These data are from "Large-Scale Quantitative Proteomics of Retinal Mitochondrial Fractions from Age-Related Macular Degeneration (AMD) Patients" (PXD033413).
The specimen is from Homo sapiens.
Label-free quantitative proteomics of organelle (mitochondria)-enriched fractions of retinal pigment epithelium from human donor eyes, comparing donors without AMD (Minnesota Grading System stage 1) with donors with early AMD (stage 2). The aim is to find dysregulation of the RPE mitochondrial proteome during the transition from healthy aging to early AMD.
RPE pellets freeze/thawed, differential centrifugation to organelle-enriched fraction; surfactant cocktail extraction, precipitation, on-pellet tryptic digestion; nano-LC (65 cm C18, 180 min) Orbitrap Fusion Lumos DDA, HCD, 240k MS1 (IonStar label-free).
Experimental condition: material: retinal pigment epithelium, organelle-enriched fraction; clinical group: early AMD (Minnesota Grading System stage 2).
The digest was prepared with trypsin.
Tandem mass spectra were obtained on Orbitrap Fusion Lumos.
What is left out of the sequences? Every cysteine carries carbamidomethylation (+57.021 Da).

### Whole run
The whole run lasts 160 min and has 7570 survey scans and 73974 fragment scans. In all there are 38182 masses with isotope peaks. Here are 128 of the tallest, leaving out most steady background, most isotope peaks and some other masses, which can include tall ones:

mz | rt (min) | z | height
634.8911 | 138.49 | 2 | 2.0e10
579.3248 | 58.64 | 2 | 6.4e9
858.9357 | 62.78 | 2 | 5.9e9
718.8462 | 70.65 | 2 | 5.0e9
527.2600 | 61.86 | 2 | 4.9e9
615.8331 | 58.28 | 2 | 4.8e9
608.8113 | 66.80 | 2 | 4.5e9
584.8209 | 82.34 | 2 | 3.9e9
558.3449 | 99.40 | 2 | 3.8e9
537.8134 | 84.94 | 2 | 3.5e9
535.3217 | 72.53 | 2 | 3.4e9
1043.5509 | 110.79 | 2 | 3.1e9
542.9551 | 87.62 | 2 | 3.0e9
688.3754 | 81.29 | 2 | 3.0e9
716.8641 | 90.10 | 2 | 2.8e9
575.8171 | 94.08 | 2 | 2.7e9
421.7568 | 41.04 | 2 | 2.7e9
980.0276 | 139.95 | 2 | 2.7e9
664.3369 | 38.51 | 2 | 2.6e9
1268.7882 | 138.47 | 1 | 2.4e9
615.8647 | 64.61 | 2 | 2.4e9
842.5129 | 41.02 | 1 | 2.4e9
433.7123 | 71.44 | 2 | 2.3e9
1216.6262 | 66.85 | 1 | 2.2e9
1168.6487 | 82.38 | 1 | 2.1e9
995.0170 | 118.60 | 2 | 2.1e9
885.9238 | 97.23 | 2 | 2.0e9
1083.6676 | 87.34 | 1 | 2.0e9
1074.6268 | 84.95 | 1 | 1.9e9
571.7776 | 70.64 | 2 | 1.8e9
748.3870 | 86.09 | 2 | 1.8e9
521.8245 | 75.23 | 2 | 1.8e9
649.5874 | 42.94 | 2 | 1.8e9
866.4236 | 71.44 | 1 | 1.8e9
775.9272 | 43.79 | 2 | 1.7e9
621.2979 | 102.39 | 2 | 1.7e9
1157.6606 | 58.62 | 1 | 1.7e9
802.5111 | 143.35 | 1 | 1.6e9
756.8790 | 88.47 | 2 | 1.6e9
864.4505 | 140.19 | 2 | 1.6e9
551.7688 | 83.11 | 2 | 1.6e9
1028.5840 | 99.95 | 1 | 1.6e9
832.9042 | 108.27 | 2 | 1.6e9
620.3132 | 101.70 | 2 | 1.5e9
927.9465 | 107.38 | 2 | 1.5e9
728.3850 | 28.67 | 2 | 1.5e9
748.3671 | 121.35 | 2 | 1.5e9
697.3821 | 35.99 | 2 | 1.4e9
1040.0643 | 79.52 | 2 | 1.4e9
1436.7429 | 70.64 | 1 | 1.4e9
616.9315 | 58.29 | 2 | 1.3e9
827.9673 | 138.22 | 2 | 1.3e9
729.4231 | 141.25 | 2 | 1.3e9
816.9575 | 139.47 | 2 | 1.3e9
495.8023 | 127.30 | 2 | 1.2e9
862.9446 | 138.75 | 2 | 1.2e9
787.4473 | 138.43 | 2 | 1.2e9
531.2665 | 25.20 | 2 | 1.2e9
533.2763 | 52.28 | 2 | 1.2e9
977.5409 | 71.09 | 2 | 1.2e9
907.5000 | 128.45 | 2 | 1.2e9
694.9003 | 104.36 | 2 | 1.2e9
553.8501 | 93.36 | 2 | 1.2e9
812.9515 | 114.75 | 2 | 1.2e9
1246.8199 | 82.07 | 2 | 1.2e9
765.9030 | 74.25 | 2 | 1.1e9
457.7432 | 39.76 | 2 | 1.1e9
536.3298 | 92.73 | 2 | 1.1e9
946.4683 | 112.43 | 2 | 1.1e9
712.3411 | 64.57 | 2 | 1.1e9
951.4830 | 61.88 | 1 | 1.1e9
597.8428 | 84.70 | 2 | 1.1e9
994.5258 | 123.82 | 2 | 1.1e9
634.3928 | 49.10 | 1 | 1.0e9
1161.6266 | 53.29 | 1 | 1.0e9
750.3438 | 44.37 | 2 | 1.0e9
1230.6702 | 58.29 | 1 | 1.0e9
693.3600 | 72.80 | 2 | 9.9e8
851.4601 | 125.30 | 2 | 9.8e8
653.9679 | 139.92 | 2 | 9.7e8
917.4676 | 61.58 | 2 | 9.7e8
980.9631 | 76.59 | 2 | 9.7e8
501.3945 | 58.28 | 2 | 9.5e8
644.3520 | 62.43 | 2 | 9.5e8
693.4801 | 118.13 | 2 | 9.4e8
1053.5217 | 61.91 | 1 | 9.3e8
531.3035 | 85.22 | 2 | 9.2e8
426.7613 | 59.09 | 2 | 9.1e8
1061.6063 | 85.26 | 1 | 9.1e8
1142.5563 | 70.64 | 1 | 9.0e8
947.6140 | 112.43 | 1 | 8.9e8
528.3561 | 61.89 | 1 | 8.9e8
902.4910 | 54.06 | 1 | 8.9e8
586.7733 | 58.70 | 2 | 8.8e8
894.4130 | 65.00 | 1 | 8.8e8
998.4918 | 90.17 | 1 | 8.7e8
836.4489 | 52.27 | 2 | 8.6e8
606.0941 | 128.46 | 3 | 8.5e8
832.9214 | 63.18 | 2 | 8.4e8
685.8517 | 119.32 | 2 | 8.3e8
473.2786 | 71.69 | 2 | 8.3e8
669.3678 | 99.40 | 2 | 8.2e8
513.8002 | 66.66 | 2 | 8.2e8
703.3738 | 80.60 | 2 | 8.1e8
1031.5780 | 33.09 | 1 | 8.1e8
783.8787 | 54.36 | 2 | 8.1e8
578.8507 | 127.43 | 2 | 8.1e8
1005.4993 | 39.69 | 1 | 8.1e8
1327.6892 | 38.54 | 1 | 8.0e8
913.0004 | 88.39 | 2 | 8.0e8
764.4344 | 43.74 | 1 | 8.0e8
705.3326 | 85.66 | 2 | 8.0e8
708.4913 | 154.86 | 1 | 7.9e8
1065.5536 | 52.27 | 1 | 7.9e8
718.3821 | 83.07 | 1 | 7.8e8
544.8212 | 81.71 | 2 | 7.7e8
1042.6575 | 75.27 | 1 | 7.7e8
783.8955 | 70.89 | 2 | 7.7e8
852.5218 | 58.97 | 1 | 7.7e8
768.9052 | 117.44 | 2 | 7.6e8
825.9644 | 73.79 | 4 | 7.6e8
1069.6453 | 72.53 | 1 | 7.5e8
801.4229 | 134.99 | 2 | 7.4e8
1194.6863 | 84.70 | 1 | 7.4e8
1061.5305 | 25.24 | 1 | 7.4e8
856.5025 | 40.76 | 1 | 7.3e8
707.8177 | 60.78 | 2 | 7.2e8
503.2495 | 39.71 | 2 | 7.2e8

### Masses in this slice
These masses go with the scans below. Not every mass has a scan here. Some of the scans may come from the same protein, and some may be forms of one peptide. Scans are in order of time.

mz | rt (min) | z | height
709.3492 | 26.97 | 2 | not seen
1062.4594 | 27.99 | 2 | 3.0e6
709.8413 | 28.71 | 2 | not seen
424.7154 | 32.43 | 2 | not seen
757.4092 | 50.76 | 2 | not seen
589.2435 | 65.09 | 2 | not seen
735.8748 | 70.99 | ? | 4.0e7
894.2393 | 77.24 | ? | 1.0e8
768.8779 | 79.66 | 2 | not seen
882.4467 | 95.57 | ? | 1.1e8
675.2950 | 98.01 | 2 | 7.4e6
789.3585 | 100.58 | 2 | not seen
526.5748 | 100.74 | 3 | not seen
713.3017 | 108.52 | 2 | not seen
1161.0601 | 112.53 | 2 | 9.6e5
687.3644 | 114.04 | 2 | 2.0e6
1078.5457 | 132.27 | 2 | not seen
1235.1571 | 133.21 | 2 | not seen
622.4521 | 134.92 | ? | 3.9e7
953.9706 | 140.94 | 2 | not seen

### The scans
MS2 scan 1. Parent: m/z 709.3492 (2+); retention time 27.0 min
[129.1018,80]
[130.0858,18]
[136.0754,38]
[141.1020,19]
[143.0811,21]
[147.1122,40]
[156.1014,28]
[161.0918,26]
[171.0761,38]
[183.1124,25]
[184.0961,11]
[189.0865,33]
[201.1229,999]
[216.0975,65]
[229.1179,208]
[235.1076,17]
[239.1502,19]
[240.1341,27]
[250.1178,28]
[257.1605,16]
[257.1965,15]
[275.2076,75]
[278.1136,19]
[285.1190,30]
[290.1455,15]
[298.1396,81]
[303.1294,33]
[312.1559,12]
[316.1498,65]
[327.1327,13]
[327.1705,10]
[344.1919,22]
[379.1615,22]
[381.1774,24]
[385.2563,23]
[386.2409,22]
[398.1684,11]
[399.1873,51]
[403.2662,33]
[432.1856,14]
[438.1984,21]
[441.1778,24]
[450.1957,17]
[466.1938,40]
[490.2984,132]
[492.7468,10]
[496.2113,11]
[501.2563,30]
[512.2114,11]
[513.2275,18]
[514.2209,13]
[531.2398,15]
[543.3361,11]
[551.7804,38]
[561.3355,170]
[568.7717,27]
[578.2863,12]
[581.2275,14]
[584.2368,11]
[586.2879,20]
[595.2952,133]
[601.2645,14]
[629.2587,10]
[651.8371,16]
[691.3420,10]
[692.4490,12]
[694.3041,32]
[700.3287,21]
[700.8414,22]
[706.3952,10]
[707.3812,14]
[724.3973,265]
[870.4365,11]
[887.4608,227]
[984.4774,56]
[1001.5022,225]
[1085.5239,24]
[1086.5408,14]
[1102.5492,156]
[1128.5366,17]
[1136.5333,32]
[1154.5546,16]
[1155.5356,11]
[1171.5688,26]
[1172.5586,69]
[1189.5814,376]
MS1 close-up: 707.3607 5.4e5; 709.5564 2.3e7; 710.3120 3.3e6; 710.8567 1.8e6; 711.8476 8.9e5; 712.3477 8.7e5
Fragment assignments: 147.11 y1+ +K, 275.21 y2+ +K, 403.27 y3+ +Q, 490.30 y4+ +S, 561.34 y5+ +A, 724.40 y6+ +Y, 887.46 y7+ +Y, 1001.50 y8+ +N, 501.26 y8++, 1102.55 y9+ +T, 551.78 y9++, 1189.58 y10+ +S, 595.30 y10++, 651.84 y11++ +I, 229.12 b2+ +DI, 316.15 b3+ +S, 531.24 b5+ +TN, 694.30 b6+ +Y, 129.10 y1-H2O+, 130.09 y1-NH3+, 257.20 y2-H2O+, 385.26 y3-H2O+, 386.24 y3-NH3+, 870.44 y7-NH3+, 984.48 y8-NH3+, 492.75 y8-NH3++, 1085.52 y9-NH3+, 1171.57 y10-H2O+, 1172.56 y10-NH3+, 586.29 y10-H2O++, 298.14 b3-H2O+, 399.19 b4-H2O+, 513.23 b5-H2O+, 201.12 a2+, 700.84 precursor-NH3++, 161.09 internal ST-CO, 171.08 internal ST-H2O, 189.09 internal ST, 216.10 internal TN, 235.11 internal YA, 250.12 internal NY-CO, 257.16 internal QK, 278.11 internal NY, 285.12 internal STN-H2O, 303.13 internal STN, 327.13 internal YY, 344.19 internal SQK, 379.16 internal TNY, 398.17 internal YYA, 441.18 internal NYY, 450.20 internal YASQ, 466.19 internal STNY, 512.21 internal NYYA, 136.08 immonium Y
Proposed peptide: DISTNYYASQKK
P(correct): 99%
From: Endoplasmin (HSP90B1, P14625)

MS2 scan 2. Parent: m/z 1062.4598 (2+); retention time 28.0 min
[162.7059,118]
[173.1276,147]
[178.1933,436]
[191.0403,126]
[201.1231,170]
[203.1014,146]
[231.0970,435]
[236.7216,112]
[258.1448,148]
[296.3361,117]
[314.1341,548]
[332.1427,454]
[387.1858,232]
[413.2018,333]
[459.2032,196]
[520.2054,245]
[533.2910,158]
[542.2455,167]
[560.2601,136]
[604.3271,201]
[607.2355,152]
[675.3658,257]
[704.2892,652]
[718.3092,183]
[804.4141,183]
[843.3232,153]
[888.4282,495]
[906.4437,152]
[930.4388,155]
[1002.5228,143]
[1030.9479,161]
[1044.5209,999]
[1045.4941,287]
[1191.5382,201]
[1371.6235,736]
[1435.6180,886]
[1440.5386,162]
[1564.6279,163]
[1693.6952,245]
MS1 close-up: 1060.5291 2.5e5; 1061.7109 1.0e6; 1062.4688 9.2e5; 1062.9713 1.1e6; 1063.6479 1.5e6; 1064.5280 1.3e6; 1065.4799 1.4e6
Fragment assignments: 533.29 y4+, 604.33 y5+ +A, 675.37 y6+ +A, 804.41 y7+ +E, 1191.54 y10+ +EEE, 1435.62 y12+ +PM(+15.99), 718.31 y12++, 1693.70 y14+ +EE, 231.10 b2+ +TE, 332.14 b3+ +T, 560.26 b5+ +VE, 258.14 y2-H2O+, 387.19 y3-H2O+, 1371.62 y12-CH4SO+, 314.13 b3-H2O+, 413.20 b4-H2O+, 542.25 b5-H2O+, 203.10 a2+, 173.13 internal TV-CO, 201.12 internal TV, 459.20 internal ETVE
Proposed peptide: TETVEEPM(+15.99)EEEEAAKEEK
P(correct): 99%
From: Endoplasmin (HSP90B1, P14625)

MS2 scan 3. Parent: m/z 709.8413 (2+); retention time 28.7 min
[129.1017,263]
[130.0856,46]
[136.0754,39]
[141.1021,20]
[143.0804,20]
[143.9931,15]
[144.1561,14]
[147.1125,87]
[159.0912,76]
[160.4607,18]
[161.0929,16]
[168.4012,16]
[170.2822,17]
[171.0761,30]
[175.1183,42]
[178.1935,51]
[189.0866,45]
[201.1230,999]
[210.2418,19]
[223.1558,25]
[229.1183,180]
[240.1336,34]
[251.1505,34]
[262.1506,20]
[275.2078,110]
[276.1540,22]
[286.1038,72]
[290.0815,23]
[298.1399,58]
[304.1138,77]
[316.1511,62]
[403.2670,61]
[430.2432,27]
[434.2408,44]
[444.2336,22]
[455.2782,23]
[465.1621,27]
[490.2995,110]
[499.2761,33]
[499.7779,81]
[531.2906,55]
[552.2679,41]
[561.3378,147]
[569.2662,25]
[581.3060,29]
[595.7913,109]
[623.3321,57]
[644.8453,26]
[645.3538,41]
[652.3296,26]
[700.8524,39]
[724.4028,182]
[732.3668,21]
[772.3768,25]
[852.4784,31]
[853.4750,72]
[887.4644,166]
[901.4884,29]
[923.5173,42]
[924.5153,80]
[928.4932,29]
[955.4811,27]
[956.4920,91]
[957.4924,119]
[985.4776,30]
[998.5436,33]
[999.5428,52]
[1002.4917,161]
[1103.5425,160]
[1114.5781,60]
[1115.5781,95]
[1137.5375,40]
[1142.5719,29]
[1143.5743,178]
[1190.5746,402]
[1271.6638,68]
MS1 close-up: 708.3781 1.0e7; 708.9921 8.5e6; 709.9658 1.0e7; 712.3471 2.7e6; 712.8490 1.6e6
Against scan 1, the neutral mass is about 0.98 Da heavier. Recurring here: that scan's b3+, y1+, y2+, y3+, y4+, y5+, y6+ and y7+. Moved by the same mass, divided by the ion's charge: scan 1's y8+ to 1002.49, y9+ to 1103.54, y9++ to 552.27, y10+ to 1190.57, y10++ to 595.79.
Fragment assignments: 147.11 y1+ +K, 275.21 y2+ +K, 403.27 y3+ +Q, 490.30 y4+ +S, 561.34 y5+ +A, 724.40 y6+ +Y, 887.46 y7+ +Y, 444.23 y7++, 1002.49 y8+ +N(+0.98), 1103.54 y9+ +T, 552.27 y9++, 1190.57 y10+ +S, 595.79 y10++, 652.33 y11++ +I, 229.12 b2+ +DI, 316.15 b3+ +S, 129.10 y1-H2O+, 130.09 y1-NH3+, 985.48 y8-NH3+, 298.14 b3-H2O+, 201.12 a2+, 161.09 internal ST-CO, 171.08 internal ST-H2O, 189.09 internal ST, 286.10 internal STN(+0.98)-H2O, 304.11 internal STN(+0.98), 136.08 immonium Y
Proposed peptide: DISTN(+0.98)YYASQKK
P(correct): 99%
From: Endoplasmin (HSP90B1, P14625)

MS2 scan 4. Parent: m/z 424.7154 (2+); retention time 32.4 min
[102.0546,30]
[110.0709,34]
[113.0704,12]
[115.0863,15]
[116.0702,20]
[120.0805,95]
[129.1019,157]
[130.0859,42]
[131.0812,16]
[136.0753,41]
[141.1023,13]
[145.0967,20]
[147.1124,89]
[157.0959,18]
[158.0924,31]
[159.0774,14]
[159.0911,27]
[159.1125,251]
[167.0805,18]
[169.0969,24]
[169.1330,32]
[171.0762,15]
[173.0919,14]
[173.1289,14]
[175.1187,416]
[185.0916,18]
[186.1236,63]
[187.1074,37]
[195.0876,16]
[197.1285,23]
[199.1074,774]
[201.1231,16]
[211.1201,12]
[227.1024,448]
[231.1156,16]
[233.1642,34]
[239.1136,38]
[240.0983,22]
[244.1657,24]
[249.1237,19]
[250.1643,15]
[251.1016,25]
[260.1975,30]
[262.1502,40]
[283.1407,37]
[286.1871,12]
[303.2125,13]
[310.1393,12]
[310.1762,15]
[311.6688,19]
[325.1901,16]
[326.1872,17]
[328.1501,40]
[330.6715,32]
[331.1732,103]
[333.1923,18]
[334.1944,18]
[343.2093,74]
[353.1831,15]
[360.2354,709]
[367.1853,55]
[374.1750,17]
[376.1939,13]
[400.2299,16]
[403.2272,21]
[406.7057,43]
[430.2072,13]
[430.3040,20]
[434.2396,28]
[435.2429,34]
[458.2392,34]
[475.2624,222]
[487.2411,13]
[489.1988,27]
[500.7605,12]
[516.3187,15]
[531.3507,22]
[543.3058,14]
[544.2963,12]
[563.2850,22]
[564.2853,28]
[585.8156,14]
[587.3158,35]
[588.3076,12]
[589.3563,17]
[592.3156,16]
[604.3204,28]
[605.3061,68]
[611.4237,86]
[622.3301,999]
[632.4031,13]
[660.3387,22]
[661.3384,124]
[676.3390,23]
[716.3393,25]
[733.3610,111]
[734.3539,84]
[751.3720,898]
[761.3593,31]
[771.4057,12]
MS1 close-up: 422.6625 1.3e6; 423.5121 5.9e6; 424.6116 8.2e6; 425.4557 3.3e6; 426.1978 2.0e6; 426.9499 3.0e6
Fragment assignments: 175.12 y1+ +R, 303.21 y2+ +K, 360.24 y3+ +G, 475.26 y4+ +D, 622.33 y5+ +F, 311.67 y5++, 751.37 y6+ +E, 376.19 y6++, 227.10 b2+ +PE, 374.18 b3+ +F, 489.20 b4+ +D, 158.09 y1-NH3+, 286.19 y2-NH3+, 343.21 y3-NH3+, 458.24 y4-NH3+, 604.32 y5-H2O+, 605.31 y5-NH3+, 733.36 y6-H2O+, 367.19 y6-H2O++, 199.11 a2+, 186.12 internal GK, 102.05 immonium E, 120.08 immonium F
Proposed peptide: PEFDGKR
P(correct): 99%
From: Endoplasmin (HSP90B1, P14625) (or a close relative)

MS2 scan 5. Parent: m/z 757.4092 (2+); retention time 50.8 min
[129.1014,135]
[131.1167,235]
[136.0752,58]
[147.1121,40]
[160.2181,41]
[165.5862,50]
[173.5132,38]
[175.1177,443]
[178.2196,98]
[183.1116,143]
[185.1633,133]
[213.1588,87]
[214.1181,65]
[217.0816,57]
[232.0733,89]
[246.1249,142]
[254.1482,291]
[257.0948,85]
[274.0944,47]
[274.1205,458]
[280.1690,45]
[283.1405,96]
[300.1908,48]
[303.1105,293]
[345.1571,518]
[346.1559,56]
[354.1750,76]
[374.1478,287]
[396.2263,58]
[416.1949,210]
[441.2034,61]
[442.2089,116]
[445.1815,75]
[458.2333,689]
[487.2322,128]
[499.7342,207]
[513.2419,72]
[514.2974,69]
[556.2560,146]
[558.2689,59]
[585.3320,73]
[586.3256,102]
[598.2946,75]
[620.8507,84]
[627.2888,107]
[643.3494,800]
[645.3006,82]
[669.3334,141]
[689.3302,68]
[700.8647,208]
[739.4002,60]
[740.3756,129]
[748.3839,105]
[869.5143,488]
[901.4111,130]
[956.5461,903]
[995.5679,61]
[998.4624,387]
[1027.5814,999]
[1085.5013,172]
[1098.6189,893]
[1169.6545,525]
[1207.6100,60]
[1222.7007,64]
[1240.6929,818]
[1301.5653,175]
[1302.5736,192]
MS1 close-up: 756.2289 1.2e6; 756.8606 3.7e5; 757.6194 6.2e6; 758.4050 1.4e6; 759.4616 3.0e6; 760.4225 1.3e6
Fragment assignments: 175.12 y1+ +R, 458.23 y4+ +PAD, 586.33 y5+ +K, 643.35 y6+ +G, 869.51 y8+ +IL, 956.55 y9+ +S, 1027.58 y10+ +A, 514.30 y10++, 1098.62 y11+ +A, 1169.65 y12+ +A, 585.33 y12++, 1240.69 y13+ +A, 620.85 y13++, 700.86 y14++ +C, 274.12 b2+ +LC, 345.16 b3+ +A, 416.19 b4+ +A, 487.23 b5+ +A, 558.27 b6+ +A, 645.30 b7+ +S, 441.20 y4-NH3+, 739.40 y7-NH3+, 627.29 b7-H2O+, 740.38 b8-H2O+, 246.12 a2+, 214.12 internal AAA, 232.07 internal CA, 303.11 internal CAA, 374.15 internal CAAA
Proposed peptide: LCAAAASILGKPADR
P(correct): 99%
From: D-dopachrome decarboxylase (DDT, P30046) (or a close relative)

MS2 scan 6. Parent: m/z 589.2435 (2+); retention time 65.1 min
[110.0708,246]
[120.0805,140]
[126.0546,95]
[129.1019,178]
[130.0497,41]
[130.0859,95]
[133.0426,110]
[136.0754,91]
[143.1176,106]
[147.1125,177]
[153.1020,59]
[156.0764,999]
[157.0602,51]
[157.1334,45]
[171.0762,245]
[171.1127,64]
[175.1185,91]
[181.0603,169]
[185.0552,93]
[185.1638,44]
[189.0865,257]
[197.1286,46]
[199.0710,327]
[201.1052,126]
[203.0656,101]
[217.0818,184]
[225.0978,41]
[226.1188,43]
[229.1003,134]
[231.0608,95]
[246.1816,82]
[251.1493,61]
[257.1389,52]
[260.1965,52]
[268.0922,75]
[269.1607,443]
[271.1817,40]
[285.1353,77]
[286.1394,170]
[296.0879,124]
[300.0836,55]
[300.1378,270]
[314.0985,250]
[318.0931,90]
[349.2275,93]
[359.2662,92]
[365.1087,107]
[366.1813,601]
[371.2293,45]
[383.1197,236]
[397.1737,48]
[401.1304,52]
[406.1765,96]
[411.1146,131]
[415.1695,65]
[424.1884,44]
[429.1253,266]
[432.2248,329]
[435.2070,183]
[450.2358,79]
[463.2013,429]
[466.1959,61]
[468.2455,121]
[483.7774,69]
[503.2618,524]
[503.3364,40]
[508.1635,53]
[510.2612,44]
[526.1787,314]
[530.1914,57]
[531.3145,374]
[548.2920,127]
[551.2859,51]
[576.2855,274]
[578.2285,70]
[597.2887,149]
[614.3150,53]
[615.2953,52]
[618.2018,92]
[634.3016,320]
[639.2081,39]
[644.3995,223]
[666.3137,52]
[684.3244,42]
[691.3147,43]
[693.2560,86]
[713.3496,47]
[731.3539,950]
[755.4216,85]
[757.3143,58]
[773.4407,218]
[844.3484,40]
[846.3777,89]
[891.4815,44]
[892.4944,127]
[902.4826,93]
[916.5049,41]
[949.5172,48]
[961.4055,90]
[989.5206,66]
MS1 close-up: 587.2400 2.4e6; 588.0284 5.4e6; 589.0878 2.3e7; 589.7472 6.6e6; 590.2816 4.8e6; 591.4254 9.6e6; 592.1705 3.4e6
Fragment assignments: 156.08 y1+ +H, 269.16 y2+ +I, 432.22 y3+ +Y, 503.26 y4+ +A, 634.30 y5+ +M, 731.35 y6+ +P, 366.18 y6++, 846.38 y7+ +D, 961.41 y8+ +D, 217.08 b2+ +ES, 251.15 y2-H2O+, 199.07 b2-H2O+, 314.10 b3-H2O+, 429.13 b4-H2O+, 526.18 b5-H2O+, 189.09 a2+, 185.06 internal SD-H2O, 201.11 internal PM-CO, 203.07 internal SD, 229.10 internal PM, 231.06 internal DD, 300.08 internal SDD-H2O, 300.14 internal PMA, 318.09 internal SDD, 463.20 internal PMAY, 576.29 internal PMAYI, 110.07 immonium H, 136.08 immonium Y
Proposed peptide: ESDDPMAYIH
P(correct): 99%
From: Endoplasmin (HSP90B1, P14625)

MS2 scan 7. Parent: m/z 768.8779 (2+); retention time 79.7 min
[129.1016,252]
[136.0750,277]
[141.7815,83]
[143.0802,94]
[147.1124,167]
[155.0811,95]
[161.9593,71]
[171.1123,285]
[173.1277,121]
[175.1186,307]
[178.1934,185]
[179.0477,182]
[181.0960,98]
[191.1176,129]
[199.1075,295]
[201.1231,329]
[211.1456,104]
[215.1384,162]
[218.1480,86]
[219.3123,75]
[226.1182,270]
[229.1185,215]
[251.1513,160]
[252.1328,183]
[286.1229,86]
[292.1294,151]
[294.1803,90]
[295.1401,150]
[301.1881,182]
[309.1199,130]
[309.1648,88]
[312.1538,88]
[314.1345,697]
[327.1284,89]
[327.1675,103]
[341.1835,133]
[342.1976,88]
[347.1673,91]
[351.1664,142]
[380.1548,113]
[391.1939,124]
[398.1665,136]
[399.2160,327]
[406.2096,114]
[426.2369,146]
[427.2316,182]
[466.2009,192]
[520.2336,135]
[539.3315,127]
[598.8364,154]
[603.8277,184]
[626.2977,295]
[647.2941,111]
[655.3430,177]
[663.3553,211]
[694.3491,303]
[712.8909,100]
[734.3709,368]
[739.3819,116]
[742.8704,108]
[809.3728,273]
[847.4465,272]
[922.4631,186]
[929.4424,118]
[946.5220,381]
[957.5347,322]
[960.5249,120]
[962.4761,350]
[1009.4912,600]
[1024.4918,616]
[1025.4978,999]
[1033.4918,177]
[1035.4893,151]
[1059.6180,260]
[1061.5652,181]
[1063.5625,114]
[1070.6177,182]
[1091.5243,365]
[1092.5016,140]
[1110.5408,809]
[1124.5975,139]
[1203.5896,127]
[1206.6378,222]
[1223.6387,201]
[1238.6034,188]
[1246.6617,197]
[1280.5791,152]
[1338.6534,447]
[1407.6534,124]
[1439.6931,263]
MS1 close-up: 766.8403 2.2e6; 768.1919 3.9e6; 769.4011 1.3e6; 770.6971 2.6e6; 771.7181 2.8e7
Fragment assignments: 175.12 y1+ +R, 694.35 y5+, 809.37 y6+ +D, 922.46 y7+ +L, 1009.49 y8+ +S, 1110.54 y9+ +T, 1223.64 y10+ +I, 1338.65 y11+ +D, 1439.69 y12+ +T, 199.11 b2+ +PT, 314.13 b3+ +D, 181.10 b2-H2O+, 171.11 a2+, 391.19 internal QYV, 136.08 immonium Y
Proposed peptide: PTDITSLDQYVER
P(correct): 99%
From: Endoplasmin (HSP90B1, P14625)

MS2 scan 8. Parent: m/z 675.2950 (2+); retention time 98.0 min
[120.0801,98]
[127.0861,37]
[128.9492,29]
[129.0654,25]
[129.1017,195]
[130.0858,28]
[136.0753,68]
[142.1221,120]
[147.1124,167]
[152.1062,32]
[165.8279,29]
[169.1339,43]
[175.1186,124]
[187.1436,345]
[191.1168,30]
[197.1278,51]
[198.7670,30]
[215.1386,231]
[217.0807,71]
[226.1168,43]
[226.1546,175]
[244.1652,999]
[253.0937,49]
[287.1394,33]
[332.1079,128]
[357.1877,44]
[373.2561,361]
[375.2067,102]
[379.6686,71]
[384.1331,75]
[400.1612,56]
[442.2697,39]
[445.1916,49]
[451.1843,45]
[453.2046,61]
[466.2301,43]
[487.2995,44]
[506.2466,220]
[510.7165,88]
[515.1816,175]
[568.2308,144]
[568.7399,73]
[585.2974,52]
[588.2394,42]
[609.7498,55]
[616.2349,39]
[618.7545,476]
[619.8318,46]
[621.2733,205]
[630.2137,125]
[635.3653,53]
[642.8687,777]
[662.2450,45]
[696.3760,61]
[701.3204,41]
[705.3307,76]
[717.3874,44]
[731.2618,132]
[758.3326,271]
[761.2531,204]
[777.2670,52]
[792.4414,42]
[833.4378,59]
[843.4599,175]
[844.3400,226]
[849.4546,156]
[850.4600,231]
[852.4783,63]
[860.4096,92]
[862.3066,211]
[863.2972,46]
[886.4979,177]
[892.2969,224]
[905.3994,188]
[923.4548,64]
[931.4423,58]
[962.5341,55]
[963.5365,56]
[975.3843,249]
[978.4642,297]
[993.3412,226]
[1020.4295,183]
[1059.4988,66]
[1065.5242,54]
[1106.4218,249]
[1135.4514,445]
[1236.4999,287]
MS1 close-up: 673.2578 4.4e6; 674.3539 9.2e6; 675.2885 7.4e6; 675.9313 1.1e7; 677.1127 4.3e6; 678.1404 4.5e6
Fragment assignments: 147.11 y1+ +K, 244.17 y2+ +P, 375.21 y3+ +M, 506.25 y4+ +M, 621.27 y5+ +D, 758.33 y6+ +H, 379.67 y6++, 905.40 y7+ +F, 453.20 y7++, 1020.43 y8+ +D, 510.72 y8++, 1135.45 y9+ +D, 568.23 y9++, 1236.50 y10+ +T, 618.75 y10++, 215.14 b2+ +IT, 445.19 b4+ +DD, 844.34 b7+ +FHD, 975.38 b8+ +M, 1106.42 b9+ +M, 129.10 y1-H2O+, 130.09 y1-NH3+, 226.15 y2-H2O+, 609.75 y10-H2O++, 197.13 b2-H2O+, 187.14 a2+, 217.08 internal TD, 253.09 internal HD, 332.11 internal TDD, 384.13 internal HDM, 400.16 internal DFH, 120.08 immonium F
Proposed peptide: ITDDFHDMMPK
P(correct): 99%
From: Endoplasmin (HSP90B1, P14625)

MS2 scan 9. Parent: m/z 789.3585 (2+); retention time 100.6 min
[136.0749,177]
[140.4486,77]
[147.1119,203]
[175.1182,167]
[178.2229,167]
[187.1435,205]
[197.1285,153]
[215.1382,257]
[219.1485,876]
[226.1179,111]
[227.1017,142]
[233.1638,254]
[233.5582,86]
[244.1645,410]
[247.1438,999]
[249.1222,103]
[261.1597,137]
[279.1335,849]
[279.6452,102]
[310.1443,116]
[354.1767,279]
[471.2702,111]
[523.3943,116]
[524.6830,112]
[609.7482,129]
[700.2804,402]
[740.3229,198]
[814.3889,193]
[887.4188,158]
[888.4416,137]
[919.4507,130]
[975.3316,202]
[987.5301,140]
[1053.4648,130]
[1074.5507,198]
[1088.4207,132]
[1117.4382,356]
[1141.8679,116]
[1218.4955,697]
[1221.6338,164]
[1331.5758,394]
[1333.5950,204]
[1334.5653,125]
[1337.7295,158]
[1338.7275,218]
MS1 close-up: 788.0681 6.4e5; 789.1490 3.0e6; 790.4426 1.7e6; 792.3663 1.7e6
Compared with scan 8, the neutral mass is about 228.13 Da heavier. The peaks in common include scan 8's y1+ and y2+. Moved by the same mass: that scan's b9+ to 1334.57 (b11+ here).
Fragment assignments: 147.11 y1+ +K, 244.16 y2+ +P, 740.32 y6+, 1117.44 y9+ +DDF, 1218.50 y10+ +T, 609.75 y10++, 1331.58 y11+ +I, 247.14 b2+ +VF, 1334.57 b11+, 219.15 a2+, 187.14 internal IT-CO, 197.13 internal IT-H2O, 215.14 internal IT, 233.16 internal FI-CO, 261.16 internal FI
Proposed peptide: VFITDDFHD(-18.01)MMPK
P(correct): 75%
From: Endoplasmin (HSP90B1, P14625), if the peptide is right

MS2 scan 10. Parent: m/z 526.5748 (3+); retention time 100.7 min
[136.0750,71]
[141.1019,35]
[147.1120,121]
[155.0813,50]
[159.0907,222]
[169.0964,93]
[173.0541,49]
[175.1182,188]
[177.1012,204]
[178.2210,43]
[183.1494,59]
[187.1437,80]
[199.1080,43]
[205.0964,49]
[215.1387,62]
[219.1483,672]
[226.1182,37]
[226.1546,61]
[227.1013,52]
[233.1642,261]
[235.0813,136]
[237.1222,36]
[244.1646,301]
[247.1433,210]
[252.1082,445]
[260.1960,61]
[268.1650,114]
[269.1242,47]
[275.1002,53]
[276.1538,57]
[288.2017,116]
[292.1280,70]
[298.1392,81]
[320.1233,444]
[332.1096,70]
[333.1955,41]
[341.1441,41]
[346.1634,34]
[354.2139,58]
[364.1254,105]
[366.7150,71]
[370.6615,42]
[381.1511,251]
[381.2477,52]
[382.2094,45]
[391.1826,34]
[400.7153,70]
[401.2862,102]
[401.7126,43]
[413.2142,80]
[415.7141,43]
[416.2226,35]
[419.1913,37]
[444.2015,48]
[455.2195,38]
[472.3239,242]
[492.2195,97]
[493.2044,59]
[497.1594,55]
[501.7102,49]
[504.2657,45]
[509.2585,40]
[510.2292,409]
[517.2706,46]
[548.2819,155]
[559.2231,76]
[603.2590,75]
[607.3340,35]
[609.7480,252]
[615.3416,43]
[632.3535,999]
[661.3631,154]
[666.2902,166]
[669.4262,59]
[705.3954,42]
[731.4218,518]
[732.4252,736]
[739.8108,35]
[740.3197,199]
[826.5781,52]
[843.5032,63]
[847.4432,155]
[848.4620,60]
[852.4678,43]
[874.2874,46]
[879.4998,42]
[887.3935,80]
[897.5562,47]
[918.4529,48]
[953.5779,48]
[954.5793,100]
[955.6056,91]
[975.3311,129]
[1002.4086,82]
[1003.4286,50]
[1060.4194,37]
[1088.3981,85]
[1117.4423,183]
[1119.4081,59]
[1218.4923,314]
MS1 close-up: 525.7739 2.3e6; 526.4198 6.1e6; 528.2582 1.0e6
Fragment assignments: 147.11 y1+ +K, 244.16 y2+ +P, 603.26 y5+ +D(-18.01)MM, 740.32 y6+ +H, 370.66 y6++, 887.39 y7+ +F, 444.20 y7++, 1002.41 y8+ +D, 501.71 y8++, 1117.44 y9+ +D, 559.22 y9++, 1218.49 y10+ +T, 609.75 y10++, 666.29 y11++ +I, 247.14 b2+ +VF, 226.15 y2-H2O+, 219.15 a2+, 332.11 internal TDD, 497.16 internal HD(-18.01)MM
Proposed peptide: VFITDDFHD(-18.01)MMPK
P(correct): 80%
From: Endoplasmin (HSP90B1, P14625), if the peptide is right

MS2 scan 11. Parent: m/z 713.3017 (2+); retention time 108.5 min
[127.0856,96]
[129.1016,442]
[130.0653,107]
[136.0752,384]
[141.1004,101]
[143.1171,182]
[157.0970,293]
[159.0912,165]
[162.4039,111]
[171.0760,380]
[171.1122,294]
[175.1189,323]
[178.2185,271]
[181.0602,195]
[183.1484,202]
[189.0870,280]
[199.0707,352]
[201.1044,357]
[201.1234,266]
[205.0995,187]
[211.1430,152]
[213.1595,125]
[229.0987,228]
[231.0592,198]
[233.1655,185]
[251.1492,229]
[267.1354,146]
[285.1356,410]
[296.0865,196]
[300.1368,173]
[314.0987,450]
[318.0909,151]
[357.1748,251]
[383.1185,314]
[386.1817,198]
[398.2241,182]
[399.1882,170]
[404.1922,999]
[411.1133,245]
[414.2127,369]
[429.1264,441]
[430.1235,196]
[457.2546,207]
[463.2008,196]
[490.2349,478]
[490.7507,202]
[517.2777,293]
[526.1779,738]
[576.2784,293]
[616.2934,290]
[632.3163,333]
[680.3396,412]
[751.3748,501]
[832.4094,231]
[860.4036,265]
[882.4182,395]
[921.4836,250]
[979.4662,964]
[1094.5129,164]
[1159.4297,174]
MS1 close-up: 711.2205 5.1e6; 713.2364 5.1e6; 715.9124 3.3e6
Against scan 6, this peptide measures about 248.12 Da heavier. Moved by the same mass: that scan's y1+ to 404.19 (y3+ here), y2+ to 517.28 (y4+ here), y3+ to 680.34 (y5+ here), y4+ to 751.37 (y6+ here), y5+ to 882.42 (y7+ here).
Fragment assignments: 267.14 y2+ +FT, 404.19 y3+ +H, 517.28 y4+ +I, 680.34 y5+ +Y, 751.37 y6+ +A, 882.42 y7+ +M, 979.47 y8+ +P, 490.23 y8++, 1094.51 y9+ +D, 386.18 y3-H2O+, 199.07 b2-H2O+, 314.10 b3-H2O+, 429.13 b4-H2O+, 526.18 b5-H2O+, 189.09 a2+, 201.10 internal PM-CO, 229.10 internal PM, 231.06 internal DD, 251.15 internal IH, 285.14 internal HF, 300.14 internal PMA, 318.09 internal SDD, 414.21 internal YIH, 463.20 internal PMAY, 136.08 immonium Y
Proposed peptide: ESDDPMAYIHFT
P(correct): 99%
From: Endoplasmin (HSP90B1, P14625)

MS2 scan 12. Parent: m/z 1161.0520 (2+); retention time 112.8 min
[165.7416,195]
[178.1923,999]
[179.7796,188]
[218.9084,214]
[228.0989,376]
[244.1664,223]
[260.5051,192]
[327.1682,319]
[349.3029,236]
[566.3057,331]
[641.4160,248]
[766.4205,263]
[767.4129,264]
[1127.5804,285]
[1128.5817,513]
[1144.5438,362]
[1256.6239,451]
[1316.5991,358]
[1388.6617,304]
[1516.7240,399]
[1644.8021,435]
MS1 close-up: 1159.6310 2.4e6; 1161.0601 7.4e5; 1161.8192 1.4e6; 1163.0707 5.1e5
Fragment assignments: 244.17 y2+ +PK, 566.31 y5+ +HGQ, 766.42 y7+ +SL, 1127.58 y10+ +FVD, 1256.62 y11+ +E, 228.10 b3-H2O+, 327.17 b4-H2O+
Proposed peptide: ASSVFWQQMEFVDSLHGQPK
P(correct): 90%
From: Metalloendopeptidase OMA1, mitochondrial (OMA1, Q96E52)

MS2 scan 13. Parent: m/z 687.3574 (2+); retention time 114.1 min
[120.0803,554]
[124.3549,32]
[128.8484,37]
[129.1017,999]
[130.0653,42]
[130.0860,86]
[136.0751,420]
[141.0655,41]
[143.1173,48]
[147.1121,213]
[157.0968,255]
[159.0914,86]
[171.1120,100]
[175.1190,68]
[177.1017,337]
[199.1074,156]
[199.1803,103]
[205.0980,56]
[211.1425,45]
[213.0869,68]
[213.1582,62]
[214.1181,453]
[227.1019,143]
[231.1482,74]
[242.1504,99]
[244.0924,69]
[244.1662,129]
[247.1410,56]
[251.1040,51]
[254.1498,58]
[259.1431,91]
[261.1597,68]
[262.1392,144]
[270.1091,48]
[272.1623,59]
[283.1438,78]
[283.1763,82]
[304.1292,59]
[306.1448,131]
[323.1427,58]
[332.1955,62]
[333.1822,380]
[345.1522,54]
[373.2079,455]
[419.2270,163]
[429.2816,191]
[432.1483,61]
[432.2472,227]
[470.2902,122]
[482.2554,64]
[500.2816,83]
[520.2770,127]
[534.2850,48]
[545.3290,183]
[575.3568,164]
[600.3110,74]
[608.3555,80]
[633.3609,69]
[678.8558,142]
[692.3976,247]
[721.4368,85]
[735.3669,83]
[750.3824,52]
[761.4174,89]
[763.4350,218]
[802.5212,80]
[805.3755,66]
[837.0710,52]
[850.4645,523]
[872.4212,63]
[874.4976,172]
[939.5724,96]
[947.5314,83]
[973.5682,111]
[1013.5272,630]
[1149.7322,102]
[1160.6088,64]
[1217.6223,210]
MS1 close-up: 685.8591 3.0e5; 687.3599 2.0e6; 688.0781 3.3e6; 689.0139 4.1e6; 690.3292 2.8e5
Fragment assignments: 147.11 y1+ +K, 262.14 y2+ +D, 333.18 y3+ +A, 432.25 y4+ +V, 545.33 y5+ +L, 692.40 y6+ +F, 763.44 y7+ +A, 850.46 y8+ +S, 1013.53 y9+ +Y, 1160.61 y10+ +F, 1217.62 y11+ +G, 157.10 b2+ +GV, 214.12 b3+ +G, 130.09 y1-NH3+, 600.31 y11-H2O++, 129.10 a2+, 143.12 internal VA-CO, 171.11 internal VA, 177.10 internal GF-CO, 205.10 internal GF, 213.16 internal LV, 251.10 internal YS, 261.16 internal FL, 306.14 internal SAF, 332.20 internal AFL, 419.23 internal SAFL, 120.08 immonium F, 136.08 immonium Y
Proposed peptide: GVGFYSAFLVADK
P(correct): 99%
From: Endoplasmin (HSP90B1, P14625)

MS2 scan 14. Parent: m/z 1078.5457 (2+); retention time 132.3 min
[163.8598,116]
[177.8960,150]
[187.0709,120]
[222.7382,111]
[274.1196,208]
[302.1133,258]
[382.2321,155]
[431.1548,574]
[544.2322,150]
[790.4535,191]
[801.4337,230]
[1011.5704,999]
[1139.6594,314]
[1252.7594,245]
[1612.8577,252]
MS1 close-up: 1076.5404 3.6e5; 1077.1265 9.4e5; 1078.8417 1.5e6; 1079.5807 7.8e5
Fragment assignments: 801.43 y6+, 1011.57 y8+ +PI, 1139.66 y9+ +K, 1252.76 y10+ +I, 1612.86 y13+ +MND, 302.11 b2+ +DW, 431.15 b3+ +E, 274.12 a2+
Proposed peptide: DWELMNDIKPIWQRPSK
P(correct): 90%
From: Endoplasmin (HSP90B1, P14625)

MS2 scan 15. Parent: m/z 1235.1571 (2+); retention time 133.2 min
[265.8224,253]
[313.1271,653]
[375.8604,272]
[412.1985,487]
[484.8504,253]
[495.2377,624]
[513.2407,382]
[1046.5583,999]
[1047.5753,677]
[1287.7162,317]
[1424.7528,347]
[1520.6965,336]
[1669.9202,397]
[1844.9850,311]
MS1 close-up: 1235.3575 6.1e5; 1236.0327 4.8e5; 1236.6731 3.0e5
Fragment assignments: 1046.56 y11+, 1287.72 y13+ +QI, 1669.92 y17+, 313.13 b2+ +(+27.99)-HF, 412.20 b3+ +V, 513.24 b4+ +T, 495.24 b4-H2O+
Proposed peptide: (+27.99)-HFVTISSPLATQIPQAVGAAYAAK
P(correct): 40%
From: 2-oxoisovalerate dehydrogenase subunit alpha, mitochondrial (BCKDHA, P12694), if the peptide is right

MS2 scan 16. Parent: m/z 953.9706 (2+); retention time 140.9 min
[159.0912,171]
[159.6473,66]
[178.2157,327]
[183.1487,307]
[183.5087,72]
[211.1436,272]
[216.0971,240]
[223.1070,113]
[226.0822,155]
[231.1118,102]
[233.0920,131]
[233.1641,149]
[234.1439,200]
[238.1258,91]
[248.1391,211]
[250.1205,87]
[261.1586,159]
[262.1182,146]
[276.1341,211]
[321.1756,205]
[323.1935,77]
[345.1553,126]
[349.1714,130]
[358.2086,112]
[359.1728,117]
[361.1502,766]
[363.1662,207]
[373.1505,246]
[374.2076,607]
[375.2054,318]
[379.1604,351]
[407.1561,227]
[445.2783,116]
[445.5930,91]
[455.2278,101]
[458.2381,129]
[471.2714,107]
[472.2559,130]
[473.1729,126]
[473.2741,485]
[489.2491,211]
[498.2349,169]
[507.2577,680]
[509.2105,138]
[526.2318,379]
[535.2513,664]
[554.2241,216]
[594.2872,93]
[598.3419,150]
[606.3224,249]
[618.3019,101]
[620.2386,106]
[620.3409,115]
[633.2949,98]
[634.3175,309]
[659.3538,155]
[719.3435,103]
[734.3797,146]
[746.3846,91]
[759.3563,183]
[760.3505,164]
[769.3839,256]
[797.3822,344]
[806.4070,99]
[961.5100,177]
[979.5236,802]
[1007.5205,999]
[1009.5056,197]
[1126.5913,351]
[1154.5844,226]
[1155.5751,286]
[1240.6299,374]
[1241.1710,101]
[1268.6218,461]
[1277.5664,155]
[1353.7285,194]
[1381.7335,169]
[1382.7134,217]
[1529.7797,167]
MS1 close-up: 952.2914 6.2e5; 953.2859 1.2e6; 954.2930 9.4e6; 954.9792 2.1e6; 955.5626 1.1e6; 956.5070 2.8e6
Fragment assignments: no assignments
Proposed peptide: not identified

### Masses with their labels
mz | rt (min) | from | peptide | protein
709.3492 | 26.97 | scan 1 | DISTNYYASQKK | HSP90B1
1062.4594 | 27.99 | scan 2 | TETVEEPM(+15.99)EEEEAAKEEK | HSP90B1
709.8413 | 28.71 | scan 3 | DISTN(+0.98)YYASQKK | HSP90B1
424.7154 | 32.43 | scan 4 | PEFDGKR | HSP90B1 (or a close relative)
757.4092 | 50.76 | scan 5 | LCAAAASILGKPADR | DDT (or a close relative)
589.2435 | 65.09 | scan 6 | ESDDPMAYIH | HSP90B1
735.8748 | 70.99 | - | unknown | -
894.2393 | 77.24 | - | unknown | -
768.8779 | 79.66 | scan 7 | PTDITSLDQYVER | HSP90B1
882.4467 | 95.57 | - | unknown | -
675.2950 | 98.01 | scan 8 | ITDDFHDMMPK | HSP90B1
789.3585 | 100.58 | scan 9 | VFITDDFHD(-18.01)MMPK (uncertain) | HSP90B1, if the peptide is right
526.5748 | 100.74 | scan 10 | VFITDDFHD(-18.01)MMPK (uncertain) | HSP90B1, if the peptide is right
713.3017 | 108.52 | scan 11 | ESDDPMAYIHFT | HSP90B1
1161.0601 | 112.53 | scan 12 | ASSVFWQQMEFVDSLHGQPK | OMA1
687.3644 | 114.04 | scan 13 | GVGFYSAFLVADK | HSP90B1
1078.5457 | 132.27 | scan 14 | DWELMNDIKPIWQRPSK | HSP90B1
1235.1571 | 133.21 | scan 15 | (+27.99)-HFVTISSPLATQIPQAVGAAYAAK (only a guess) | BCKDHA, if the peptide is right
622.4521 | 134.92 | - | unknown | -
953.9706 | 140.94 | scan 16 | unknown | -

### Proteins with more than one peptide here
- Scans 1, 2, 3, 4, 6, 7, 8, 11, 13 and 14: 9 peptides of Endoplasmin (HSP90B1, P14625). These scans cover residues 196-208, 286-303, 332-348, 365-376, 418-428, 518-530, 581-587 and 672-683 of its 803 residues. 1 of the peptides could also come from a close relative. Scans 9 and 10 may belong here too.